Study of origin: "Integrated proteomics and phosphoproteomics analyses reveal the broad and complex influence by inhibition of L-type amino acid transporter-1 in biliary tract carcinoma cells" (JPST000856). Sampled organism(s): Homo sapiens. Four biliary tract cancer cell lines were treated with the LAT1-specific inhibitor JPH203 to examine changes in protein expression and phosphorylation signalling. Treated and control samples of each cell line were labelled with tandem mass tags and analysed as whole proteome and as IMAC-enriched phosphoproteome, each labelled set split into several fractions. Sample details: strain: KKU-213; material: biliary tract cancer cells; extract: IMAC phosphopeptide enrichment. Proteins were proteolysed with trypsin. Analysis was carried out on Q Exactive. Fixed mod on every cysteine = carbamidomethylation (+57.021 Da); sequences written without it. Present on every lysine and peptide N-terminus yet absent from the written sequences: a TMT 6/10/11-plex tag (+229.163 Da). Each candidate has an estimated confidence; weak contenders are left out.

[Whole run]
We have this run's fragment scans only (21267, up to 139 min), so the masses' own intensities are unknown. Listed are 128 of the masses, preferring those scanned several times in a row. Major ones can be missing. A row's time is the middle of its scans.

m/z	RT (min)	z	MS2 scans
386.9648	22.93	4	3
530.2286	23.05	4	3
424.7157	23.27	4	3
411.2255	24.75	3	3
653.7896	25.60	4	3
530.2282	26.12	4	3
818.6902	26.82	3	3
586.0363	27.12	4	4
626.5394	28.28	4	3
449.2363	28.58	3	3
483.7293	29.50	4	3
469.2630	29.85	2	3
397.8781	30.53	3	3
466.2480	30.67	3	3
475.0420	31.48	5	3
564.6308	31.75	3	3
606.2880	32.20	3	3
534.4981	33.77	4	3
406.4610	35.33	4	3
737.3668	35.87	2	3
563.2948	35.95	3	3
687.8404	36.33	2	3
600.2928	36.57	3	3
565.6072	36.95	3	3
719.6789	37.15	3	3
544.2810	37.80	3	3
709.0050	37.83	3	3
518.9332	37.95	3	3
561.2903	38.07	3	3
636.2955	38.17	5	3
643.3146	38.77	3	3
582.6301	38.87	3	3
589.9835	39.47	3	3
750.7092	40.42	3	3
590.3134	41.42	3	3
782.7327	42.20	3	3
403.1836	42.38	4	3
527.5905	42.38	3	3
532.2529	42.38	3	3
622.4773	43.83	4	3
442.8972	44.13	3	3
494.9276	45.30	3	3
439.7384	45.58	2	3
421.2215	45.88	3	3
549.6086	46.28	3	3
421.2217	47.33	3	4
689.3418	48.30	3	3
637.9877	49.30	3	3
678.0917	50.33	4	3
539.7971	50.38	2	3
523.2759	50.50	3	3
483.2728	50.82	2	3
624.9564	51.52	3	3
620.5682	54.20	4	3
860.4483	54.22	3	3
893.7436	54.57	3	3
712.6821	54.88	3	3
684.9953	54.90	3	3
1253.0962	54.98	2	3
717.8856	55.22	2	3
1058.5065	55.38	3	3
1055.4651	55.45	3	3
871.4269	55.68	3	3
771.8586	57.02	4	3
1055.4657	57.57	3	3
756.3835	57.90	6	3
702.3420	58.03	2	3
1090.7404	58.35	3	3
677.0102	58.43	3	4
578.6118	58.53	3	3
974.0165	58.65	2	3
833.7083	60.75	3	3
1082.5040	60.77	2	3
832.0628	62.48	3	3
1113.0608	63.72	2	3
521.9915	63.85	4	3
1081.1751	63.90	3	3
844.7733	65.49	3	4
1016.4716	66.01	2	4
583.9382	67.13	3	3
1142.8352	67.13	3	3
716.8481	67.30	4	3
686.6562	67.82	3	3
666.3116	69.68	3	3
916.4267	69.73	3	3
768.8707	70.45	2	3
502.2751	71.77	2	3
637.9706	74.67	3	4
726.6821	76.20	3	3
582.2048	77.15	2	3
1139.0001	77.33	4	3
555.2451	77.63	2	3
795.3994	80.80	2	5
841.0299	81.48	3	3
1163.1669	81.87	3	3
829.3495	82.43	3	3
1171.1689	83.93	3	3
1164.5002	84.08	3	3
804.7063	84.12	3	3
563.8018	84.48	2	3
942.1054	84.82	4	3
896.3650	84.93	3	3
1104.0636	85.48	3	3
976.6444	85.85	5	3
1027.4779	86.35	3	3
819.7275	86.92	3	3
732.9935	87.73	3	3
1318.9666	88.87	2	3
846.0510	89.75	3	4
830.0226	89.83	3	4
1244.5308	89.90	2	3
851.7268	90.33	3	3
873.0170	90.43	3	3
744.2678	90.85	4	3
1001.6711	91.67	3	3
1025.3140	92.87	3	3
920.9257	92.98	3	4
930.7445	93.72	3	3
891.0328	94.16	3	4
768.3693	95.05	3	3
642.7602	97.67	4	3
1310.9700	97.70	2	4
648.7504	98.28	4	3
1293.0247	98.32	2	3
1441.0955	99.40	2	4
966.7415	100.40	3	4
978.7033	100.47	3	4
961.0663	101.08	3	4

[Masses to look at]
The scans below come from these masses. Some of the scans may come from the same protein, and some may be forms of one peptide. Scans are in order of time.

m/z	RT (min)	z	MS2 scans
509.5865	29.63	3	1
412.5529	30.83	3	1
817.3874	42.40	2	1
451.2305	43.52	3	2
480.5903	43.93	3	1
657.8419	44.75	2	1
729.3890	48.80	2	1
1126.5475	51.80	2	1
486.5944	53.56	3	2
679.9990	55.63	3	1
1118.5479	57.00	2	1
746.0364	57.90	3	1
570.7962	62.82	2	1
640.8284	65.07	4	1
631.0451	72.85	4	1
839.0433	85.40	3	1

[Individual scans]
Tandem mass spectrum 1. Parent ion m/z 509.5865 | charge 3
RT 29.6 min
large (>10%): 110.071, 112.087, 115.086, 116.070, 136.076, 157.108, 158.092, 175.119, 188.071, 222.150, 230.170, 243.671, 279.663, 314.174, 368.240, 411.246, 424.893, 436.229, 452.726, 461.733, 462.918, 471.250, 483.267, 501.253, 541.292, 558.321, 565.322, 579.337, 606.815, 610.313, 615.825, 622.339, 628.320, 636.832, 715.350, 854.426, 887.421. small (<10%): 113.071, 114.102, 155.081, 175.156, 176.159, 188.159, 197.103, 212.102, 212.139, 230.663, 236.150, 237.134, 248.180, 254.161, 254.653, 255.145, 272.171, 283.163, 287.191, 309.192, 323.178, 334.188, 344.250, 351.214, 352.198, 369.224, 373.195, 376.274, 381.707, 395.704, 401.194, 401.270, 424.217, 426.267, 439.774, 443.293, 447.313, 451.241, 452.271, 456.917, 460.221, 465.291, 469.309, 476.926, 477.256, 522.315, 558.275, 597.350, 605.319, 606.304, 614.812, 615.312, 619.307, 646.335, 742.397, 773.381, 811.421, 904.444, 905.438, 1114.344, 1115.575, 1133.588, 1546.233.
Marked peaks: imm R-17 at 112.087 | imm Y at 136.076 | y1-18 at 157.108 | y1-17 at 158.092 | y1 at 175.119 | int(GGP) at 212.102 | b2^2+ at 222.150 | whole tag at 230.170 | y4-17^2+ at 254.653 | b3^2+ at 279.663 | y5-17^2+ at 283.163 | b1 at 287.191 | b4-98^2+ at 314.174 | int(PPR) at 351.214 | b5-98^2+ at 395.704 | y3-17 at 411.246 | b6-98^2+ at 424.217 | b2-17 at 426.267 | y8-98^2+ at 436.229 | b2 at 443.293 | b7-98^2+ at 452.726 | precursor-98^3+ at 476.926 | precursor-98^3+ 13C at 477.256 | b8-98^2+ at 501.253 | b3-17 at 541.292 | b3 at 558.321 | y5-17 at 565.322 | y6-17 at 622.339 | b7-98 at 904.444
Candidates:
- GRDS(+79.97)YGGPPRR: highly likely
Source protein: RNA-binding motif protein, X chromosome (RBMX, P38159) (or a close relative)

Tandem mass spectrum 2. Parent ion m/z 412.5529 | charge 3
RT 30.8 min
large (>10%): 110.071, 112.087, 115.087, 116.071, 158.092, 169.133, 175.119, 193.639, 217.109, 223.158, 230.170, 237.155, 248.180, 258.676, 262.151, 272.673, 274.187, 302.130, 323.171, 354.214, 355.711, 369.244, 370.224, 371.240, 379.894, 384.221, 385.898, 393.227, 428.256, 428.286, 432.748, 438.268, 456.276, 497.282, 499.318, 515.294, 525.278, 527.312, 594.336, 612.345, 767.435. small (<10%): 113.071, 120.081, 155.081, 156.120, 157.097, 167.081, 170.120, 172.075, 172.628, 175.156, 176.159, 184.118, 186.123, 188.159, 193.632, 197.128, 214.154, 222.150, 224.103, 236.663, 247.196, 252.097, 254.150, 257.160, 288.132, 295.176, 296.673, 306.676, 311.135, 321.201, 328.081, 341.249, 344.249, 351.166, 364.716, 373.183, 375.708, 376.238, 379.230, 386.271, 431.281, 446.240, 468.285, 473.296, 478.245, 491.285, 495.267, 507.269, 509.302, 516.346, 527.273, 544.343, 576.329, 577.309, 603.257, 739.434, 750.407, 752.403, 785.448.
Marked peaks: imm R-17 at 112.087 | int(GP) at 155.081 | y1-17 at 158.092 | int(PV-28) at 169.133 | y1 at 175.119 | y3^2+ at 186.123 | b1^2+ at 193.639 | int(PV) at 197.128 | whole tag at 230.170 | b2^2+ at 237.155 | int(GPV) at 254.150 | y2-17 at 257.160 | b3^2+ at 272.673 | y2 at 274.187 | b4^2+ at 321.201 | y3-17 at 354.214 | b5-98^2+ at 355.711 | y3 at 371.240 | precursor-98^3+ at 379.894 | b6-98^2+ at 384.221 | b1 at 386.271 | b7-98^2+ at 432.748 | b2-17 at 456.276 | y5-98 at 497.282 | a3 at 516.346 | b3-17 at 527.312 | b3 at 544.343 | y6-98 at 594.336 | y8-98 at 752.403 | b6-98 at 767.435
Candidates:
- RSAPS(+79.97)GPVR: almost certain
Source protein: RNA-binding motif protein, X chromosome (RBMX, P38159)

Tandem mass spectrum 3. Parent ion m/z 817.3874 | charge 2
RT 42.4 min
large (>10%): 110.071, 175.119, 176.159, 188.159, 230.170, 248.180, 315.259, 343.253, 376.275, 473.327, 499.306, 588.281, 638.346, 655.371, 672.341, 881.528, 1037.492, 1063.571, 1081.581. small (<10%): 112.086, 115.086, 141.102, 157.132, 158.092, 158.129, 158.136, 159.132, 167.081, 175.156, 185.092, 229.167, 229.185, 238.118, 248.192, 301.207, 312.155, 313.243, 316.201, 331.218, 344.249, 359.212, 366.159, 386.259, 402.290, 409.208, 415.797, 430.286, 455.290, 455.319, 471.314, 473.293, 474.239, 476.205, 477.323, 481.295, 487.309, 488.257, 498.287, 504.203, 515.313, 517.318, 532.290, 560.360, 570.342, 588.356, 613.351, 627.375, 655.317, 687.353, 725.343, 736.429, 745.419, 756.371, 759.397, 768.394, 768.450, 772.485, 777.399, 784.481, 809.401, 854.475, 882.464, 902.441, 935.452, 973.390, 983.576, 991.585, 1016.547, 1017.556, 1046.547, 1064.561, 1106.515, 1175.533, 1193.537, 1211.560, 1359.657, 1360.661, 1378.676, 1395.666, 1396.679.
Marked peaks: imm H at 110.071 | imm R-17 at 112.086 | y1-17 at 158.092 | y1 at 175.119 | whole tag at 230.170 | a1 at 315.259 | b1 at 343.253 | a2 at 402.290 | b2 at 430.286 | y5 at 488.257 | b3-98 at 499.306 | y7-17 at 655.317 | y7 at 672.341 | precursor-98^2+ at 768.394 | y8 at 809.401 | y10 at 1037.492 | y11-98 at 1106.515 | y12-98 at 1193.537
Candidates:
- ISS(+79.97)PMHPSAGGQR: almost certain
Source protein: Transcription elongation factor SPT5 (SUPT5H, O00267)

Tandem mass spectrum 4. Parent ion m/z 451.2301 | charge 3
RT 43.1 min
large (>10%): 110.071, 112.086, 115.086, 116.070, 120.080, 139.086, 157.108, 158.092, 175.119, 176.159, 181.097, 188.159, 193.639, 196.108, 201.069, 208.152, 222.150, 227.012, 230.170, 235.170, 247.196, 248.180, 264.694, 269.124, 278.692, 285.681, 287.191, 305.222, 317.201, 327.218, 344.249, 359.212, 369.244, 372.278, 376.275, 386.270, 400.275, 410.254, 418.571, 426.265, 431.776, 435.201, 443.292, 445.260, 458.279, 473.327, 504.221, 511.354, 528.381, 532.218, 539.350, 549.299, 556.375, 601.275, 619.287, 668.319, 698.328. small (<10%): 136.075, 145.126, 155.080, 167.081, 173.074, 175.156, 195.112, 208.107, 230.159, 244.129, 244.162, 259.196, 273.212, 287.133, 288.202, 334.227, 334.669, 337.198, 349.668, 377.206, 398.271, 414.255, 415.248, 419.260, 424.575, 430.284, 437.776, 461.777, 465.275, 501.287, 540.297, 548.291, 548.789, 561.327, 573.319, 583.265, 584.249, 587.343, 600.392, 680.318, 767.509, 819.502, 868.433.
Marked peaks: imm R-17 at 112.086 | y1-18 at 157.108 | y1-17 at 158.092 | y1 at 175.119 | b1^2+ at 193.639 | b2^2+ at 222.150 | whole tag at 230.170 | b3^2+ at 278.692 | y2-17 at 287.133 | b4^2+ at 327.218 | y6-98^2+ at 349.668 | b1 at 386.270 | b6-98^2+ at 410.254 | precursor-98^3+ at 418.571 | b2-17 at 426.265 | y3 at 435.201 | b2 at 443.292 | y4-98 at 504.221 | a3 at 528.381 | b3-17 at 539.350 | b8-98^2+ at 540.297 | b3 at 556.375 | y5-98 at 601.275 | y6-98 at 698.328 | b6-98 at 819.502 | y8-98 at 868.433
Candidates:
- RGLPPS(+79.97)MER: almost certain
Source protein: RNA-binding motif protein, X chromosome (RBMX, P38159)

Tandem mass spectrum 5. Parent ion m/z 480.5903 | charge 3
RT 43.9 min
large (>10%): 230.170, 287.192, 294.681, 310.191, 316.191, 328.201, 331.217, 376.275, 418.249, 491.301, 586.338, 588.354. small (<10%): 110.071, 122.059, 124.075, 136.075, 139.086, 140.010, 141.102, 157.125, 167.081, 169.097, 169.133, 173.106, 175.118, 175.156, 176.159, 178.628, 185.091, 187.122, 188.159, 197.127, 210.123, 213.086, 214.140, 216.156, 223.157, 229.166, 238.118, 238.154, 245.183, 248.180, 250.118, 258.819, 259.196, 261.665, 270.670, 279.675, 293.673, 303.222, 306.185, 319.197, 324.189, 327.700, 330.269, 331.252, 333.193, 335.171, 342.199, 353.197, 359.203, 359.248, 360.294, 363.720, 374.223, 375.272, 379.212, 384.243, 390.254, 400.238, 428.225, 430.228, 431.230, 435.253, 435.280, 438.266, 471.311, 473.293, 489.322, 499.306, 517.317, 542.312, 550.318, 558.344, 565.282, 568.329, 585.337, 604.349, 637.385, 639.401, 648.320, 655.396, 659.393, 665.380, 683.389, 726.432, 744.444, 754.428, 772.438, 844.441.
Marked peaks: int(PA-28) at 141.102 | int(PA) at 169.097 | int(PD-28) at 185.091 | int(PD) at 213.086 | whole tag at 230.170 | y3^2+ at 294.681 | a1 at 303.222 | b1 at 331.217 | y1-17 at 359.248 | y1 at 376.275 | a2 at 390.254 | b2-18 at 400.238 | b2 at 418.249 | y2-18 at 473.293 | a3 at 489.322 | y2 at 491.301 | b3-18 at 499.306 | b3 at 517.317 | b4-98 at 586.338 | y3 at 588.354 | y4 at 659.393 | b5-98 at 683.389 | b6-98 at 754.428
Candidates:
- TSVS(+79.97)PAPDK: almost certain
Source protein: Zinc finger protein 217 (ZNF217, O75362)

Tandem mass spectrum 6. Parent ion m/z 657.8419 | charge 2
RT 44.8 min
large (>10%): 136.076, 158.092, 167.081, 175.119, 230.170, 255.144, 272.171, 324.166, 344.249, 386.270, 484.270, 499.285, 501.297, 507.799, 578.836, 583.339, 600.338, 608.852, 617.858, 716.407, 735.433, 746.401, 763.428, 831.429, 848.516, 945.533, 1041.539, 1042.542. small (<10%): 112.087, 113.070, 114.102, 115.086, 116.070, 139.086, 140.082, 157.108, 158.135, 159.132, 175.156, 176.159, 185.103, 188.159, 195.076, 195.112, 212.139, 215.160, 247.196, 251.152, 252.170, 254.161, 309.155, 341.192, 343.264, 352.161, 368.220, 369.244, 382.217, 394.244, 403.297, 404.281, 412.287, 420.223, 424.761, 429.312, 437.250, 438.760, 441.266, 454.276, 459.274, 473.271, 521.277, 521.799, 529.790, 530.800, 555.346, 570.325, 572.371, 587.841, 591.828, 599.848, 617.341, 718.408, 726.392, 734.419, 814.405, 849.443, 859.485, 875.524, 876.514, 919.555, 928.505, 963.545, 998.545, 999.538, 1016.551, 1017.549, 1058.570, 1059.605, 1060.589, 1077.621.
Marked peaks: imm R-17 at 112.087 | imm Y at 136.076 | y1-18 at 157.108 | y1-17 at 158.092 | y1 at 175.119 | whole tag at 230.170 | y2-18 at 254.161 | y2-17 at 255.144 | y2 at 272.171 | y3-98 at 341.192 | b4^2+ at 382.217 | b1 at 386.270 | b5^2+ at 438.760 | y4-98 at 454.276 | b6-98^2+ at 473.271 | b2-17 at 484.270 | b2 at 501.297 | b7-98^2+ at 521.799 | a3 at 572.371 | b3-17 at 583.339 | precursor-98^2+ at 608.852 | y5-98 at 617.341 | y6-98 at 716.407 | a4 at 735.433 | b4-17 at 746.401 | b4 at 763.428 | y7-98 at 831.429 | a5 at 848.516 | b5-17 at 859.485 | b5 at 876.514 | b6-98 at 945.533
Candidates:
- RDVYLS(+79.97)PR: almost certain
Source protein: RNA-binding motif protein, X chromosome (RBMX, P38159) (or a close relative)

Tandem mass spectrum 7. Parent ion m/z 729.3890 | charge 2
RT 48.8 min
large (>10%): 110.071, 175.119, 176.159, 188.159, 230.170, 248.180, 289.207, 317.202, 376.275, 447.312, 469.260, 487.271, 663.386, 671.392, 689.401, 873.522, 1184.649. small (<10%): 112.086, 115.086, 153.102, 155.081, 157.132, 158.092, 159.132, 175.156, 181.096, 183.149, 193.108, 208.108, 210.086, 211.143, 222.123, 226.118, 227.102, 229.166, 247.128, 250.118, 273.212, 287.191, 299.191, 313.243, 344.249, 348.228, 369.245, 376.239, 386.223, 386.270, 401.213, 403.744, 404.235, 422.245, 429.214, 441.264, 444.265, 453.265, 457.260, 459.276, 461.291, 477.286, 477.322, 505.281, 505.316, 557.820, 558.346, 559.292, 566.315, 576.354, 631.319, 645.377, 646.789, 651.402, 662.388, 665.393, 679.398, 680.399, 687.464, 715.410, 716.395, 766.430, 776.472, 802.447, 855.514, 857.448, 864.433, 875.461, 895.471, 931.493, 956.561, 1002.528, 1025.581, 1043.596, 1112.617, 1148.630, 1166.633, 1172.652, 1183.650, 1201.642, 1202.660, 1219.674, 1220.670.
Marked peaks: whole tag at 230.170 | a1 at 289.207 | b1 at 317.202 | a2 at 376.239 | y1 at 376.275 | b2-18 at 386.223 | b2 at 404.235 | y2 at 447.312 | b3-98 at 487.271 | y3-18 at 558.346 | y3 at 576.354 | y4-18 at 645.377 | y4 at 663.386 | precursor-98^2+ at 680.399 | y5 at 776.472 | y6-18 at 855.514 | y6 at 873.522 | y7-98 at 956.561 | y8-98 at 1043.596
Candidates:
- SST(+79.97)PLSEAK: almost certain
Source protein: Microtubule-associated protein 1B (MAP1B, P46821)

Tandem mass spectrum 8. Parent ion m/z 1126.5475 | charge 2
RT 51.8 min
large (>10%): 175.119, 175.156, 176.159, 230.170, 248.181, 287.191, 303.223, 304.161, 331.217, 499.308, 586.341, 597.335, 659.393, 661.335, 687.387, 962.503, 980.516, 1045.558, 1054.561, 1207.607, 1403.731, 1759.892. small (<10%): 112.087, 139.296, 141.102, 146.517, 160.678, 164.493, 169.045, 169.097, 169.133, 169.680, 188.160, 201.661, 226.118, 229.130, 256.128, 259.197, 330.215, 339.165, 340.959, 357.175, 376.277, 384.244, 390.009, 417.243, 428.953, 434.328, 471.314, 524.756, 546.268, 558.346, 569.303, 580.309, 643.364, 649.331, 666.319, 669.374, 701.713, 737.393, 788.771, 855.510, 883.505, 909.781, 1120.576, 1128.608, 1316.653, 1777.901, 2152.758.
Marked peaks: imm R-17 at 112.087 | y1 at 175.119 | whole tag at 230.170 | int(PAS) at 256.128 | a1 at 303.223 | y2 at 304.161 | b1 at 331.217 | int(PAST) at 357.175 | y3 at 417.243 | a3 at 471.314 | b3 at 499.308 | y4-18 at 546.268 | a4 at 558.346 | b4 at 586.341 | y5-64 at 597.335 | a5 at 659.393 | y5 at 661.335 | b5-18 at 669.374 | b5 at 687.387 | a7 at 855.510 | b7 at 883.505 | b10 at 1128.608
Candidates:
- TPASTPVSGTPQAS(+79.97)PM(+15.99)IER: highly likely
Source protein: BAR/IMD domain-containing adapter protein 2-like 1 (BAIAP2L1, Q9UHR4)

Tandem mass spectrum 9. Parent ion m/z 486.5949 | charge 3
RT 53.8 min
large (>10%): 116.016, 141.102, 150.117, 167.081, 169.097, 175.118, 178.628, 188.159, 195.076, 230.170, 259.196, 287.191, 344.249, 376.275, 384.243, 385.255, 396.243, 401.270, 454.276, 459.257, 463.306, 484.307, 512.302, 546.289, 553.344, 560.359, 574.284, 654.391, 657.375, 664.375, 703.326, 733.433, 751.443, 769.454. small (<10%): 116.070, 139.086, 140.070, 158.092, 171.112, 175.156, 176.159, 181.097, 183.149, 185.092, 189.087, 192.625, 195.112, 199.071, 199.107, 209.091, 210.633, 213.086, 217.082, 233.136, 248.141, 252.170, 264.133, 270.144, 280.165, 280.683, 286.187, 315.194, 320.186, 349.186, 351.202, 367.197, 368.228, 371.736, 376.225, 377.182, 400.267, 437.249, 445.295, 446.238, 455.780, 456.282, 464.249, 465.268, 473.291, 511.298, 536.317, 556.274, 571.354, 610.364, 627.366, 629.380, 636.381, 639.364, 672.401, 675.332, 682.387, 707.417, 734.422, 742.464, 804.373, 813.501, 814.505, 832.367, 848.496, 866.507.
Marked peaks: y1-17 at 158.092 | y1 at 175.118 | whole tag at 230.170 | a1 at 259.196 | b1 at 287.191 | y3-17 at 368.228 | y7-98^2+ at 376.225 | b2 at 384.243 | y3 at 385.255 | y4-98 at 454.276 | a3 at 484.307 | b3 at 512.302 | y5-98 at 553.344 | y6-98 at 654.391 | y7-98 at 751.443 | y8-98 at 848.496
Candidates:
- GPQPPTVS(+79.97)PIR: highly likely
Source protein: 28S rRNA (cytosine(4447)-C(5))-methyltransferase (NOP2, P46087)

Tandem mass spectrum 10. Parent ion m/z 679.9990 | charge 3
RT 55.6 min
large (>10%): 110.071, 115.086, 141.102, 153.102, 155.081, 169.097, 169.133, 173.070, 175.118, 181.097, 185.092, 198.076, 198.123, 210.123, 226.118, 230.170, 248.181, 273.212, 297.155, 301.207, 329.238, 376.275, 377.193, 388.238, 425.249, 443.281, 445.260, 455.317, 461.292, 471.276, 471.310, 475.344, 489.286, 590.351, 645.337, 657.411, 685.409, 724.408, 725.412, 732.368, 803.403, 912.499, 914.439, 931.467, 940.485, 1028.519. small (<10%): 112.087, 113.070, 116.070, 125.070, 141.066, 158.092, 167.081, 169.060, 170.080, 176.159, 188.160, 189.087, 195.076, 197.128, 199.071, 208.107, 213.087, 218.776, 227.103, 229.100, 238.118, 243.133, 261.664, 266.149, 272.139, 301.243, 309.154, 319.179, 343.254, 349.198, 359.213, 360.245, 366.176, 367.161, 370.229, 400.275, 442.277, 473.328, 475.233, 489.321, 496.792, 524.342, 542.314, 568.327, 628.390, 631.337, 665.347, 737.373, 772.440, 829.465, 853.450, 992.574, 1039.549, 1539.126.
Marked peaks: imm R-17 at 112.087 | y1-17 at 158.092 | y1 at 175.118 | whole tag at 230.170 | a1 at 273.212 | int(PQA) at 297.155 | b1 at 301.207 | a2 at 360.245 | b2-18 at 370.229 | b2 at 388.238 | a3 at 461.292 | b3-18 at 471.276 | b3 at 489.286 | b4-18 at 568.327 | y5 at 645.337 | a5 at 657.411 | b5 at 685.409 | y6 at 732.368 | b6 at 772.440 | y7 at 803.403 | b7 at 829.465 | b8-98 at 912.499 | y8-17 at 914.439 | y8 at 931.467 | y9 at 1028.519
Candidates:
- ASTPVSGT(+79.97)PQASPMIER: almost certain
Source protein: BAR/IMD domain-containing adapter protein 2-like 1 (BAIAP2L1, Q9UHR4)

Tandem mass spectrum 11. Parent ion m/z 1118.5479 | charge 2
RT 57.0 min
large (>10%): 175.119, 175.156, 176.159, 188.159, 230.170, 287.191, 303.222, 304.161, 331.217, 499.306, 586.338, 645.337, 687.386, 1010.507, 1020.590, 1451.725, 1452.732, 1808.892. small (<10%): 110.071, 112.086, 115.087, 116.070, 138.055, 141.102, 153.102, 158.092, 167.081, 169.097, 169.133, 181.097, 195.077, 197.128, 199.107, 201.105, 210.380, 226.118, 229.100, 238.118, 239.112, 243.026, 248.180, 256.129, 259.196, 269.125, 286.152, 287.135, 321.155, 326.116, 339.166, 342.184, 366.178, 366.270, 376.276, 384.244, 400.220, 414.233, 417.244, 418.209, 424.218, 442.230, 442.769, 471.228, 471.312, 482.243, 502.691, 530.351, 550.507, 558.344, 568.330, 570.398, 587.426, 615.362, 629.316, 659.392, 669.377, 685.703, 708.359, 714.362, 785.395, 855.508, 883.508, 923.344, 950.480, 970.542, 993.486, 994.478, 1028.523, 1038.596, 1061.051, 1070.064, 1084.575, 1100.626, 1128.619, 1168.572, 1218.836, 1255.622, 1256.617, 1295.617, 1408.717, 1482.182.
Compared with scan 8, this peptide measures about 16.00 Da lighter. Shared peaks include that scan's b1, b3, b4, b5, b7, y1, y2 and y3. Moved by the same mass: that scan's y5 to 645.337.
Marked peaks: imm R-17 at 112.086 | int(PA-28) at 141.102 | y1-17 at 158.092 | int(PA) at 169.097 | int(PV-28) at 169.133 | y1 at 175.119 | int(TP-18) at 181.097 | int(PV) at 197.128 | int(TP) at 199.107 | int(PM-28) at 201.105 | int(PQ) at 226.118 | int(PM) at 229.100 | whole tag at 230.170 | int(PAS-18) at 238.118 | int(PAS) at 256.129 | y2-18 at 286.152 | y2-17 at 287.135 | a1 at 303.222 | y2 at 304.161 | b1 at 331.217 | int(PMI) at 342.184 | y3-17 at 400.220 | y3 at 417.244 | int(PVSGT) at 442.230 | int(PMIE) at 471.228 | a3 at 471.312 | b3 at 499.306 | a4 at 558.344 | b4-18 at 568.330 | b4 at 586.338 | y5 at 645.337 | a5 at 659.392 | b5-18 at 669.377 | b5 at 687.386 | y6-98 at 714.362 | y7-98 at 785.395 | a7 at 855.508 | b7 at 883.508 | b8 at 970.542 | y9-98 at 1010.507 | y11-98 at 1168.572 | y14-98 at 1451.725 | y14-98 13C at 1452.732
Candidates:
- TPASTPVSGTPQAS(+79.97)PMIER: almost certain
Source protein: BAR/IMD domain-containing adapter protein 2-like 1 (BAIAP2L1, Q9UHR4)

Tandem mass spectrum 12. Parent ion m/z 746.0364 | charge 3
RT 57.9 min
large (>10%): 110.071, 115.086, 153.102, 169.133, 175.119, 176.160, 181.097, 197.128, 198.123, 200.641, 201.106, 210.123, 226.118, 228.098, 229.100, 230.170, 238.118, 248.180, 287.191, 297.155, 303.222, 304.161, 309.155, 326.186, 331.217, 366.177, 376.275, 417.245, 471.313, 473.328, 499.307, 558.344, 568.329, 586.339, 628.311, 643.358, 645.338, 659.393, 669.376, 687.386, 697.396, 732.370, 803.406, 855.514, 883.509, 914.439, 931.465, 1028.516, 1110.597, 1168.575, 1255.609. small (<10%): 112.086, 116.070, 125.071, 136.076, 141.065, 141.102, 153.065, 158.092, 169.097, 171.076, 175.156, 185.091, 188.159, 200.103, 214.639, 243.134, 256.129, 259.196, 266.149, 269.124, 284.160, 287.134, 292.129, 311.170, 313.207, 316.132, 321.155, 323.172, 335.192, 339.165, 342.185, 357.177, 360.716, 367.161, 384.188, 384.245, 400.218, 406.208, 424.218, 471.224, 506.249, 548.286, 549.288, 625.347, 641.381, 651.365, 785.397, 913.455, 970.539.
Same neutral mass as scan 11, at another charge. A modification may sit on another residue here, which would move the fragments between the two sites. Shared peaks include scan 11's b4, b5, b7, b8, y1, y2, y3 and y5.
Marked peaks: imm R-17 at 112.086 | int(PA-28) at 141.102 | y1-17 at 158.092 | int(PA) at 169.097 | int(PV-28) at 169.133 | y1 at 175.119 | int(SP) at 185.091 | int(PV) at 197.128 | int(PQ-28) at 198.123 | int(QA) at 200.103 | int(PM-28) at 201.106 | int(PQ) at 226.118 | int(PM) at 229.100 | whole tag at 230.170 | int(PAS-18) at 238.118 | int(IE) at 243.134 | int(PAS) at 256.129 | int(PVS-18) at 266.149 | int(PVS) at 284.160 | y2-17 at 287.134 | int(PQA) at 297.155 | a1 at 303.222 | y2 at 304.161 | int(SPM) at 316.132 | y5^2+ at 323.172 | b1 at 331.217 | int(PMI) at 342.185 | int(PAST) at 357.177 | int(PQAS) at 384.188 | y3-17 at 400.218 | y3 at 417.245 | int(PMIE) at 471.224 | a3 at 471.313 | b3 at 499.307 | y9-17^2+ at 506.249 | y4 at 548.286 | a4 at 558.344 | b4-18 at 568.329 | b4 at 586.339 | y5-17 at 628.311 | y5 at 645.338 | a5 at 659.393 | b5-18 at 669.376 | b5 at 687.386 | y6 at 732.370 | y7-18 at 785.397 | y7 at 803.406 | a7 at 855.514 | b7 at 883.509 | y8-18 at 913.455 | y8-17 at 914.439 | y8 at 931.465 | b8 at 970.539 | y9 at 1028.516 | b10-98 at 1110.597 | y11-98 at 1168.575 | y12-98 at 1255.609
Candidates:
- TPASTPVSGT(+79.97)PQASPMIER: almost certain
Source protein: BAR/IMD domain-containing adapter protein 2-like 1 (BAIAP2L1, Q9UHR4)

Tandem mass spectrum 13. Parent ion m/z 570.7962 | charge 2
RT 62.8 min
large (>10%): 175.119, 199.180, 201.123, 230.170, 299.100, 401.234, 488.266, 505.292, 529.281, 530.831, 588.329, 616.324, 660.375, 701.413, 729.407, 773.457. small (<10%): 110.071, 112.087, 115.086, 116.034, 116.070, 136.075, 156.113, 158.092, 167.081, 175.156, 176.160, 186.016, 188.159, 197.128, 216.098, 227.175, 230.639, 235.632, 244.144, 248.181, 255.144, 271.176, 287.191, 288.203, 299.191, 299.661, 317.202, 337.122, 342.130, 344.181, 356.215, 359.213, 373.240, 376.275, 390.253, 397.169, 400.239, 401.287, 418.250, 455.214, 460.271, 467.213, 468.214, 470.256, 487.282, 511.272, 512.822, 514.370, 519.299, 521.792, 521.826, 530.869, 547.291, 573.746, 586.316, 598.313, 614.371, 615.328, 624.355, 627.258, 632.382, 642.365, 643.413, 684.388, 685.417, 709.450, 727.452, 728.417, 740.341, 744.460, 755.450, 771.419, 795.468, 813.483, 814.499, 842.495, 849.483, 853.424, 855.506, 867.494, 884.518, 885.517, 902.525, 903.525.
Marked peaks: y1 at 186.016 | y2-98 at 201.123 | whole tag at 230.170 | b1 at 287.191 | y2 at 299.100 | a2 at 373.240 | b2 at 401.234 | a3 at 460.271 | b3-18 at 470.256 | b3 at 488.266 | a4 at 588.329 | b4-18 at 598.313 | b4 at 616.324 | a5 at 701.413 | b5 at 729.407 | a6 at 814.499 | b6 at 842.495
Candidates:
- GNSQLLLS(+79.97): almost certain
Source protein: 28S rRNA (cytosine(4447)-C(5))-methyltransferase (NOP2, P46087)

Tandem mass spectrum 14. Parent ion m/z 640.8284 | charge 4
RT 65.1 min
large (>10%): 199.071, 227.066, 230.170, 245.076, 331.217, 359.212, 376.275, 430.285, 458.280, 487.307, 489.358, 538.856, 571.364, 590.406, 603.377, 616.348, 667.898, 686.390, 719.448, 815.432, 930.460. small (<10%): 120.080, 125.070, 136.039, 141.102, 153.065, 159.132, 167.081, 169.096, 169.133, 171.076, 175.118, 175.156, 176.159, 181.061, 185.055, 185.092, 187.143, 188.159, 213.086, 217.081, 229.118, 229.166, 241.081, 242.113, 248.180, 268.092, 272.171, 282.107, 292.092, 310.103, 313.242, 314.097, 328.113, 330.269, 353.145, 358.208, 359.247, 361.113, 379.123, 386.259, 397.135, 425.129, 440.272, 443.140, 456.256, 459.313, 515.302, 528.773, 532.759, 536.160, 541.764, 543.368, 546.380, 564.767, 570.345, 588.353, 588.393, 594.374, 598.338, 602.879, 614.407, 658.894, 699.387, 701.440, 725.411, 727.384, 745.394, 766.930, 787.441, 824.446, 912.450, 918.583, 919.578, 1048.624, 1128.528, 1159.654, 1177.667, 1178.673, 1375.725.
Marked peaks: int(DE-28) at 217.081 | int(DE-18) at 227.066 | int(LD) at 229.118 | whole tag at 230.170 | int(DE) at 245.076 | a1 at 331.217 | b1 at 359.212 | y1-17 at 359.247 | y1 at 376.275 | a2 at 430.285 | b2-18 at 440.272 | b2 at 458.280 | int(EK-28) at 459.313 | int(EK) at 487.307 | y2 at 489.358 | y5^2+ at 538.856 | a3 at 543.368 | int(KET-18) at 570.345 | b3 at 571.364 | int(KET) at 588.353 | y3 at 590.406 | y6-18^2+ at 594.374 | int(EEK-18) at 598.338 | y6^2+ at 603.377 | int(EEK) at 616.348 | y7-18^2+ at 658.894 | y7^2+ at 667.898 | b4 at 686.390 | y4-18 at 701.440 | y4 at 719.448 | y8^2+ at 725.411 | int(EEKE) at 745.394 | y9-98^2+ at 766.930 | a5 at 787.441 | b5 at 815.432 | y10-98^2+ at 824.446 | b6-18 at 912.450 | b6 at 930.460 | b8-98 at 1128.528
Candidates:
- EVLDEDT(+79.97)DEEKETLK: almost certain
Source protein: Rab GTPase-activating protein 1 (RABGAP1, Q9Y3P9)

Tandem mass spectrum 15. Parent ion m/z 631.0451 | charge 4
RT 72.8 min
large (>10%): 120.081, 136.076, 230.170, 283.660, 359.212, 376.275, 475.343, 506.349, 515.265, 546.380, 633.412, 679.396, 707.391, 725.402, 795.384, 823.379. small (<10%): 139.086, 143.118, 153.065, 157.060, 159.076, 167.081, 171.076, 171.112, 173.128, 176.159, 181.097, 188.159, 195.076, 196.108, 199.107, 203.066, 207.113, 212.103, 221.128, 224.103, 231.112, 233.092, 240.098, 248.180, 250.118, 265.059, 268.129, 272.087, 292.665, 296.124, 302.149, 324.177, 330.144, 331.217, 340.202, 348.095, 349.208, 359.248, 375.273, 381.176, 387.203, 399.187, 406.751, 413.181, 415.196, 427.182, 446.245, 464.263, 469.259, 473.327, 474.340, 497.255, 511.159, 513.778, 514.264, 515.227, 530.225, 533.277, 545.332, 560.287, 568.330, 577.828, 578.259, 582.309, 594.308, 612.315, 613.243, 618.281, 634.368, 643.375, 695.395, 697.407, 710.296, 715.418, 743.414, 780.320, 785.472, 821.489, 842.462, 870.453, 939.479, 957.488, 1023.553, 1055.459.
Marked peaks: imm F at 120.081 | imm Y at 136.076 | int(AV-28) at 143.118 | int(SA) at 159.076 | int(AV) at 171.112 | int(PT-18) at 181.097 | int(PT) at 199.107 | int(SD) at 203.066 | whole tag at 230.170 | int(S(+79.97)P) at 265.059 | a1 at 331.217 | b1 at 359.212 | y1-17 at 359.248 | y1 at 376.275 | b2 at 446.245 | y2 at 475.343 | b3-98 at 515.265 | y3 at 546.380 | b4-98 at 612.315 | b3 at 613.243 | y4 at 633.412 | b4 at 710.296 | b5-98 at 725.402 | a5 at 795.384 | y6 at 821.489 | b5 at 823.379 | y8 at 1023.553 | b7-98 at 1055.459
Candidates:
- ESS(+79.97)PLYS(+79.97)PTFSDSTSAVK: highly likely
- ESS(+79.97)PLY(+79.97)SPTFSDSTSAVK: less likely
Too few site-determining ions to place the modification firmly.
Source protein: Microtubule-associated protein 1B (MAP1B, P46821)

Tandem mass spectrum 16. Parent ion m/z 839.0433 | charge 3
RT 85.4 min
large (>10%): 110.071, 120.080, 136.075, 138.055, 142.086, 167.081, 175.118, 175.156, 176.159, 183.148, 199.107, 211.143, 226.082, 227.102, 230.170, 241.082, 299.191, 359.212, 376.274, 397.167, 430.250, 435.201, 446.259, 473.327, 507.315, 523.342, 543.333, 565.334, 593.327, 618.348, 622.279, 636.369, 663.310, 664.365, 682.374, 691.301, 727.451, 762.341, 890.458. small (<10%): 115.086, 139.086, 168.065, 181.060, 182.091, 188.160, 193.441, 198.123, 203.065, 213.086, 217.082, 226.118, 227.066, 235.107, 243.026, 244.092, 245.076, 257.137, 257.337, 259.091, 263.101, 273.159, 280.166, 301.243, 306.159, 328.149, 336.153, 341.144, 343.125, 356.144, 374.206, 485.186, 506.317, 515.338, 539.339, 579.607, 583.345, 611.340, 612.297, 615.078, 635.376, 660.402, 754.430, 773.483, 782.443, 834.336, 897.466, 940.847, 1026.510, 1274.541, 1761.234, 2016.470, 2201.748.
Marked peaks: imm F at 120.080 | whole tag at 230.170 | int(PEE) at 356.144 | y1 at 376.274 | b1 at 397.167 | b2-98 at 446.259 | int(PEEE) at 485.186 | y2 at 507.315 | b3-98 at 593.327 | y3-17 at 618.348 | y3 at 635.376 | a3 at 663.310 | b4-98 at 664.365 | b3 at 691.301 | b4 at 762.341 | y4 at 782.443 | b6-98 at 890.458 | y5 at 897.466 | y6 at 1026.510
Candidates:
- S(+79.97)FFAPEEENEEDFQMK: almost certain
Source protein: Transcription initiation factor TFIID subunit 1 (TAF1, P21675) (or a close relative)

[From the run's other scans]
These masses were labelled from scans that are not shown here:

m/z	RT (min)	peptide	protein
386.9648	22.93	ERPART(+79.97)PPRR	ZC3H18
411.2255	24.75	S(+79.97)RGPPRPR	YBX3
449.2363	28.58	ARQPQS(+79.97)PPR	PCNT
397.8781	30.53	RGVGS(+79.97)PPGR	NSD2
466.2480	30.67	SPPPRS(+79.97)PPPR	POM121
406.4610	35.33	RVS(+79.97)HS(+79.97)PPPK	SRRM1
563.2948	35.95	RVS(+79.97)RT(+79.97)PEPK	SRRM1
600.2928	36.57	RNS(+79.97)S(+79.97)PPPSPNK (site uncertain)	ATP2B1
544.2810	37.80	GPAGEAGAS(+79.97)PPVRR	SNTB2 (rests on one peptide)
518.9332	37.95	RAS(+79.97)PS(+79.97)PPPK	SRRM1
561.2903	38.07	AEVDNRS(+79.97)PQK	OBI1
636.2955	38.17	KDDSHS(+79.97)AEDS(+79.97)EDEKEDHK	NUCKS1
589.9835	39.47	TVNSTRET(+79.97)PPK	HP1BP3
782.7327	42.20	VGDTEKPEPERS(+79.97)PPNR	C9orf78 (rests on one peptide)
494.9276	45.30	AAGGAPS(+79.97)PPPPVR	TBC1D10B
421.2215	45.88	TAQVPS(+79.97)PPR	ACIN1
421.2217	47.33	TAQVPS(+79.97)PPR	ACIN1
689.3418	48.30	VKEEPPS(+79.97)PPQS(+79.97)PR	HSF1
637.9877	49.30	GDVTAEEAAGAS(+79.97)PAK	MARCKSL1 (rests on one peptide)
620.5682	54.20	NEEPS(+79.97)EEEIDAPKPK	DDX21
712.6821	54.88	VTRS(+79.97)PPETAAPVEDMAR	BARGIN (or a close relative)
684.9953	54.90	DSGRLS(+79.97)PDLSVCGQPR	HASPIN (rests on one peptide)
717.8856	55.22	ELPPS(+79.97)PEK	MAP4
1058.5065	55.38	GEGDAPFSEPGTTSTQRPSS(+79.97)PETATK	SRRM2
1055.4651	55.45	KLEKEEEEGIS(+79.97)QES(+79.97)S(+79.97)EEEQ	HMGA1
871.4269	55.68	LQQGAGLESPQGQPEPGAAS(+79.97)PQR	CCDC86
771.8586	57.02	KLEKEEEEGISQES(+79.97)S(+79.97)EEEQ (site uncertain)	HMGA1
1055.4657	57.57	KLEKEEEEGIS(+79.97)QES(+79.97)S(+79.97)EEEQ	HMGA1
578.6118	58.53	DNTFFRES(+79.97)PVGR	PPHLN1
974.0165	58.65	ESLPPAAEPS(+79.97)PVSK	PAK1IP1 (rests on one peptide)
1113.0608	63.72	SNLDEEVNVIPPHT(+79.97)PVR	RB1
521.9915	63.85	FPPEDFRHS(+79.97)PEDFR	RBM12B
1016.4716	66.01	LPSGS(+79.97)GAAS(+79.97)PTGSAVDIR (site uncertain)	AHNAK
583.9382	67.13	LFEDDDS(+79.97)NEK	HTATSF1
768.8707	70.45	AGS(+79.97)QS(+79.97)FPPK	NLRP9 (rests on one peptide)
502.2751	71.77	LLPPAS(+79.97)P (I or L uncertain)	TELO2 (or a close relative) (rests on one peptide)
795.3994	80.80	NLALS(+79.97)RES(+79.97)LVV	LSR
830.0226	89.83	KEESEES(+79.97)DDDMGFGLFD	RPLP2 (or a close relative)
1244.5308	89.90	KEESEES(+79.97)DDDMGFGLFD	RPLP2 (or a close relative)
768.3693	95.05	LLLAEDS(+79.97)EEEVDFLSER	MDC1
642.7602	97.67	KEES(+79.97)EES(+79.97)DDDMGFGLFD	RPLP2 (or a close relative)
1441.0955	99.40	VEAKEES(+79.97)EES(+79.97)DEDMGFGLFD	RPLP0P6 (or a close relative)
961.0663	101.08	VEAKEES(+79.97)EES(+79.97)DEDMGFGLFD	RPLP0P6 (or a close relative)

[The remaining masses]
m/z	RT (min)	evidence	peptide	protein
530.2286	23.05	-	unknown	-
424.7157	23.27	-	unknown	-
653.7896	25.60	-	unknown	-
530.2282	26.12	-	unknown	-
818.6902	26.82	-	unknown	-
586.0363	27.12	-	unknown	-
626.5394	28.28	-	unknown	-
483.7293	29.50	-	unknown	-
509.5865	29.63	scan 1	GRDS(+79.97)YGGPPRR	RBMX (or a close relative)
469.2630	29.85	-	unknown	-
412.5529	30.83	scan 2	RSAPS(+79.97)GPVR	RBMX
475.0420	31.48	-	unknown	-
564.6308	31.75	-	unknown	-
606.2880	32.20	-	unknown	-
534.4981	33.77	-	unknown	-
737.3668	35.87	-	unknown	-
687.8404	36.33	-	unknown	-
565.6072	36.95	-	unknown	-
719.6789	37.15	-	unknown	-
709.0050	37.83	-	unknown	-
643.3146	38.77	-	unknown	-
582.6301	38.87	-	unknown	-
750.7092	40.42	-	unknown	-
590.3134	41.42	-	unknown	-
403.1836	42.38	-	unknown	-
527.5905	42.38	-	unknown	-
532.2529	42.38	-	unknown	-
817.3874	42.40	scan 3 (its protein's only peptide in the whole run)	ISS(+79.97)PMHPSAGGQR	SUPT5H (rests on one peptide)
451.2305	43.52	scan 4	RGLPPS(+79.97)MER	RBMX
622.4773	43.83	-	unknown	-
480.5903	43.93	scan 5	TSVS(+79.97)PAPDK	ZNF217
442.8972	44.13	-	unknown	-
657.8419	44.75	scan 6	RDVYLS(+79.97)PR	RBMX (or a close relative)
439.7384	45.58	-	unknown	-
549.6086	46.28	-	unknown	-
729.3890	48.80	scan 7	SST(+79.97)PLSEAK	MAP1B
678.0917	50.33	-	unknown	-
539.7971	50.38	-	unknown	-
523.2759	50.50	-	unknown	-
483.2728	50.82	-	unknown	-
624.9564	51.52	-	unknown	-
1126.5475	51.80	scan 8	TPASTPVSGTPQAS(+79.97)PM(+15.99)IER	BAIAP2L1
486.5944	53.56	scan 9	GPQPPTVS(+79.97)PIR	NOP2
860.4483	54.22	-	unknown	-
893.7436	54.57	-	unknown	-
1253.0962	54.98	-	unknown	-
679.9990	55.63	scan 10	ASTPVSGT(+79.97)PQASPMIER	BAIAP2L1
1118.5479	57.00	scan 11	TPASTPVSGTPQAS(+79.97)PMIER	BAIAP2L1
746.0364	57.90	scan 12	TPASTPVSGT(+79.97)PQASPMIER	BAIAP2L1
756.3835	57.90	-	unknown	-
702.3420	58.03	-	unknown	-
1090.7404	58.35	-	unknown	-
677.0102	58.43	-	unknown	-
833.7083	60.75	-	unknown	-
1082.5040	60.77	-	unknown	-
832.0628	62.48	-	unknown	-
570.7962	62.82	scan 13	GNSQLLLS(+79.97)	NOP2
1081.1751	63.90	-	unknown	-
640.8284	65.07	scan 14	EVLDEDT(+79.97)DEEKETLK	RABGAP1
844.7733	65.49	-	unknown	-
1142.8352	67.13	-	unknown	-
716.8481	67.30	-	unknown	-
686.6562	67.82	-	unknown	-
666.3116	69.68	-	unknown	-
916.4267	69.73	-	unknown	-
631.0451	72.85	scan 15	ESS(+79.97)PLYS(+79.97)PTFSDSTSAVK (site uncertain)	MAP1B
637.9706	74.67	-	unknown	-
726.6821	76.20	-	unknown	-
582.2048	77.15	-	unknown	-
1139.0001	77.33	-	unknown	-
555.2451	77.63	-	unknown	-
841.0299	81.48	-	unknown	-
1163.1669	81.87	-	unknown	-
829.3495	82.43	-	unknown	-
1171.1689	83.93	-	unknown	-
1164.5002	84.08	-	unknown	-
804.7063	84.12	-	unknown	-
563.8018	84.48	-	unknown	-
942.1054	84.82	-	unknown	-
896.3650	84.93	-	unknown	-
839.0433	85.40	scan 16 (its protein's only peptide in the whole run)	S(+79.97)FFAPEEENEEDFQMK	TAF1 (or a close relative) (rests on one peptide)
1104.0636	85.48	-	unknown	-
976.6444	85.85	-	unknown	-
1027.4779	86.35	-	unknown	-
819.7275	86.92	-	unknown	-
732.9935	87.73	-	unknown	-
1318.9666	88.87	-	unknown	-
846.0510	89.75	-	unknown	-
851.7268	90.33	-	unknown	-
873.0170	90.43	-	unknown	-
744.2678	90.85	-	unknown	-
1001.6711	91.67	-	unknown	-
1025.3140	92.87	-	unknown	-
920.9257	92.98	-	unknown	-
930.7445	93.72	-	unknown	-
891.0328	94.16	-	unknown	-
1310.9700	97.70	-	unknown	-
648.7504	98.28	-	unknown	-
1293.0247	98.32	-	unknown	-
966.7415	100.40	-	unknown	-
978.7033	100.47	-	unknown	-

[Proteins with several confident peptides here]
- Scans 1, 2, 4 and 6: 4 peptides of RNA-binding motif protein, X chromosome (RBMX, P38159). These scans cover residues 164-172, 186-196, 203-210 and 347-355 of its 391 residues. 2 of the peptides could also come from a close relative.
- Scans 7 and 15: 2 peptides of Microtubule-associated protein 1B (MAP1B, P46821). These scans cover residues 742-750 and 1791-1808 of its 2468 residues.
- Scans 8, 10, 11 and 12: 2 peptides of BAR/IMD domain-containing adapter protein 2-like 1 (BAIAP2L1, Q9UHR4). These scans cover residues 248-266 of its 511 residues.
- Scans 9 and 13: 2 peptides of 28S rRNA (cytosine(4447)-C(5))-methyltransferase (NOP2, P46087). These scans cover residues 779-789 and 805-812 of its 812 residues.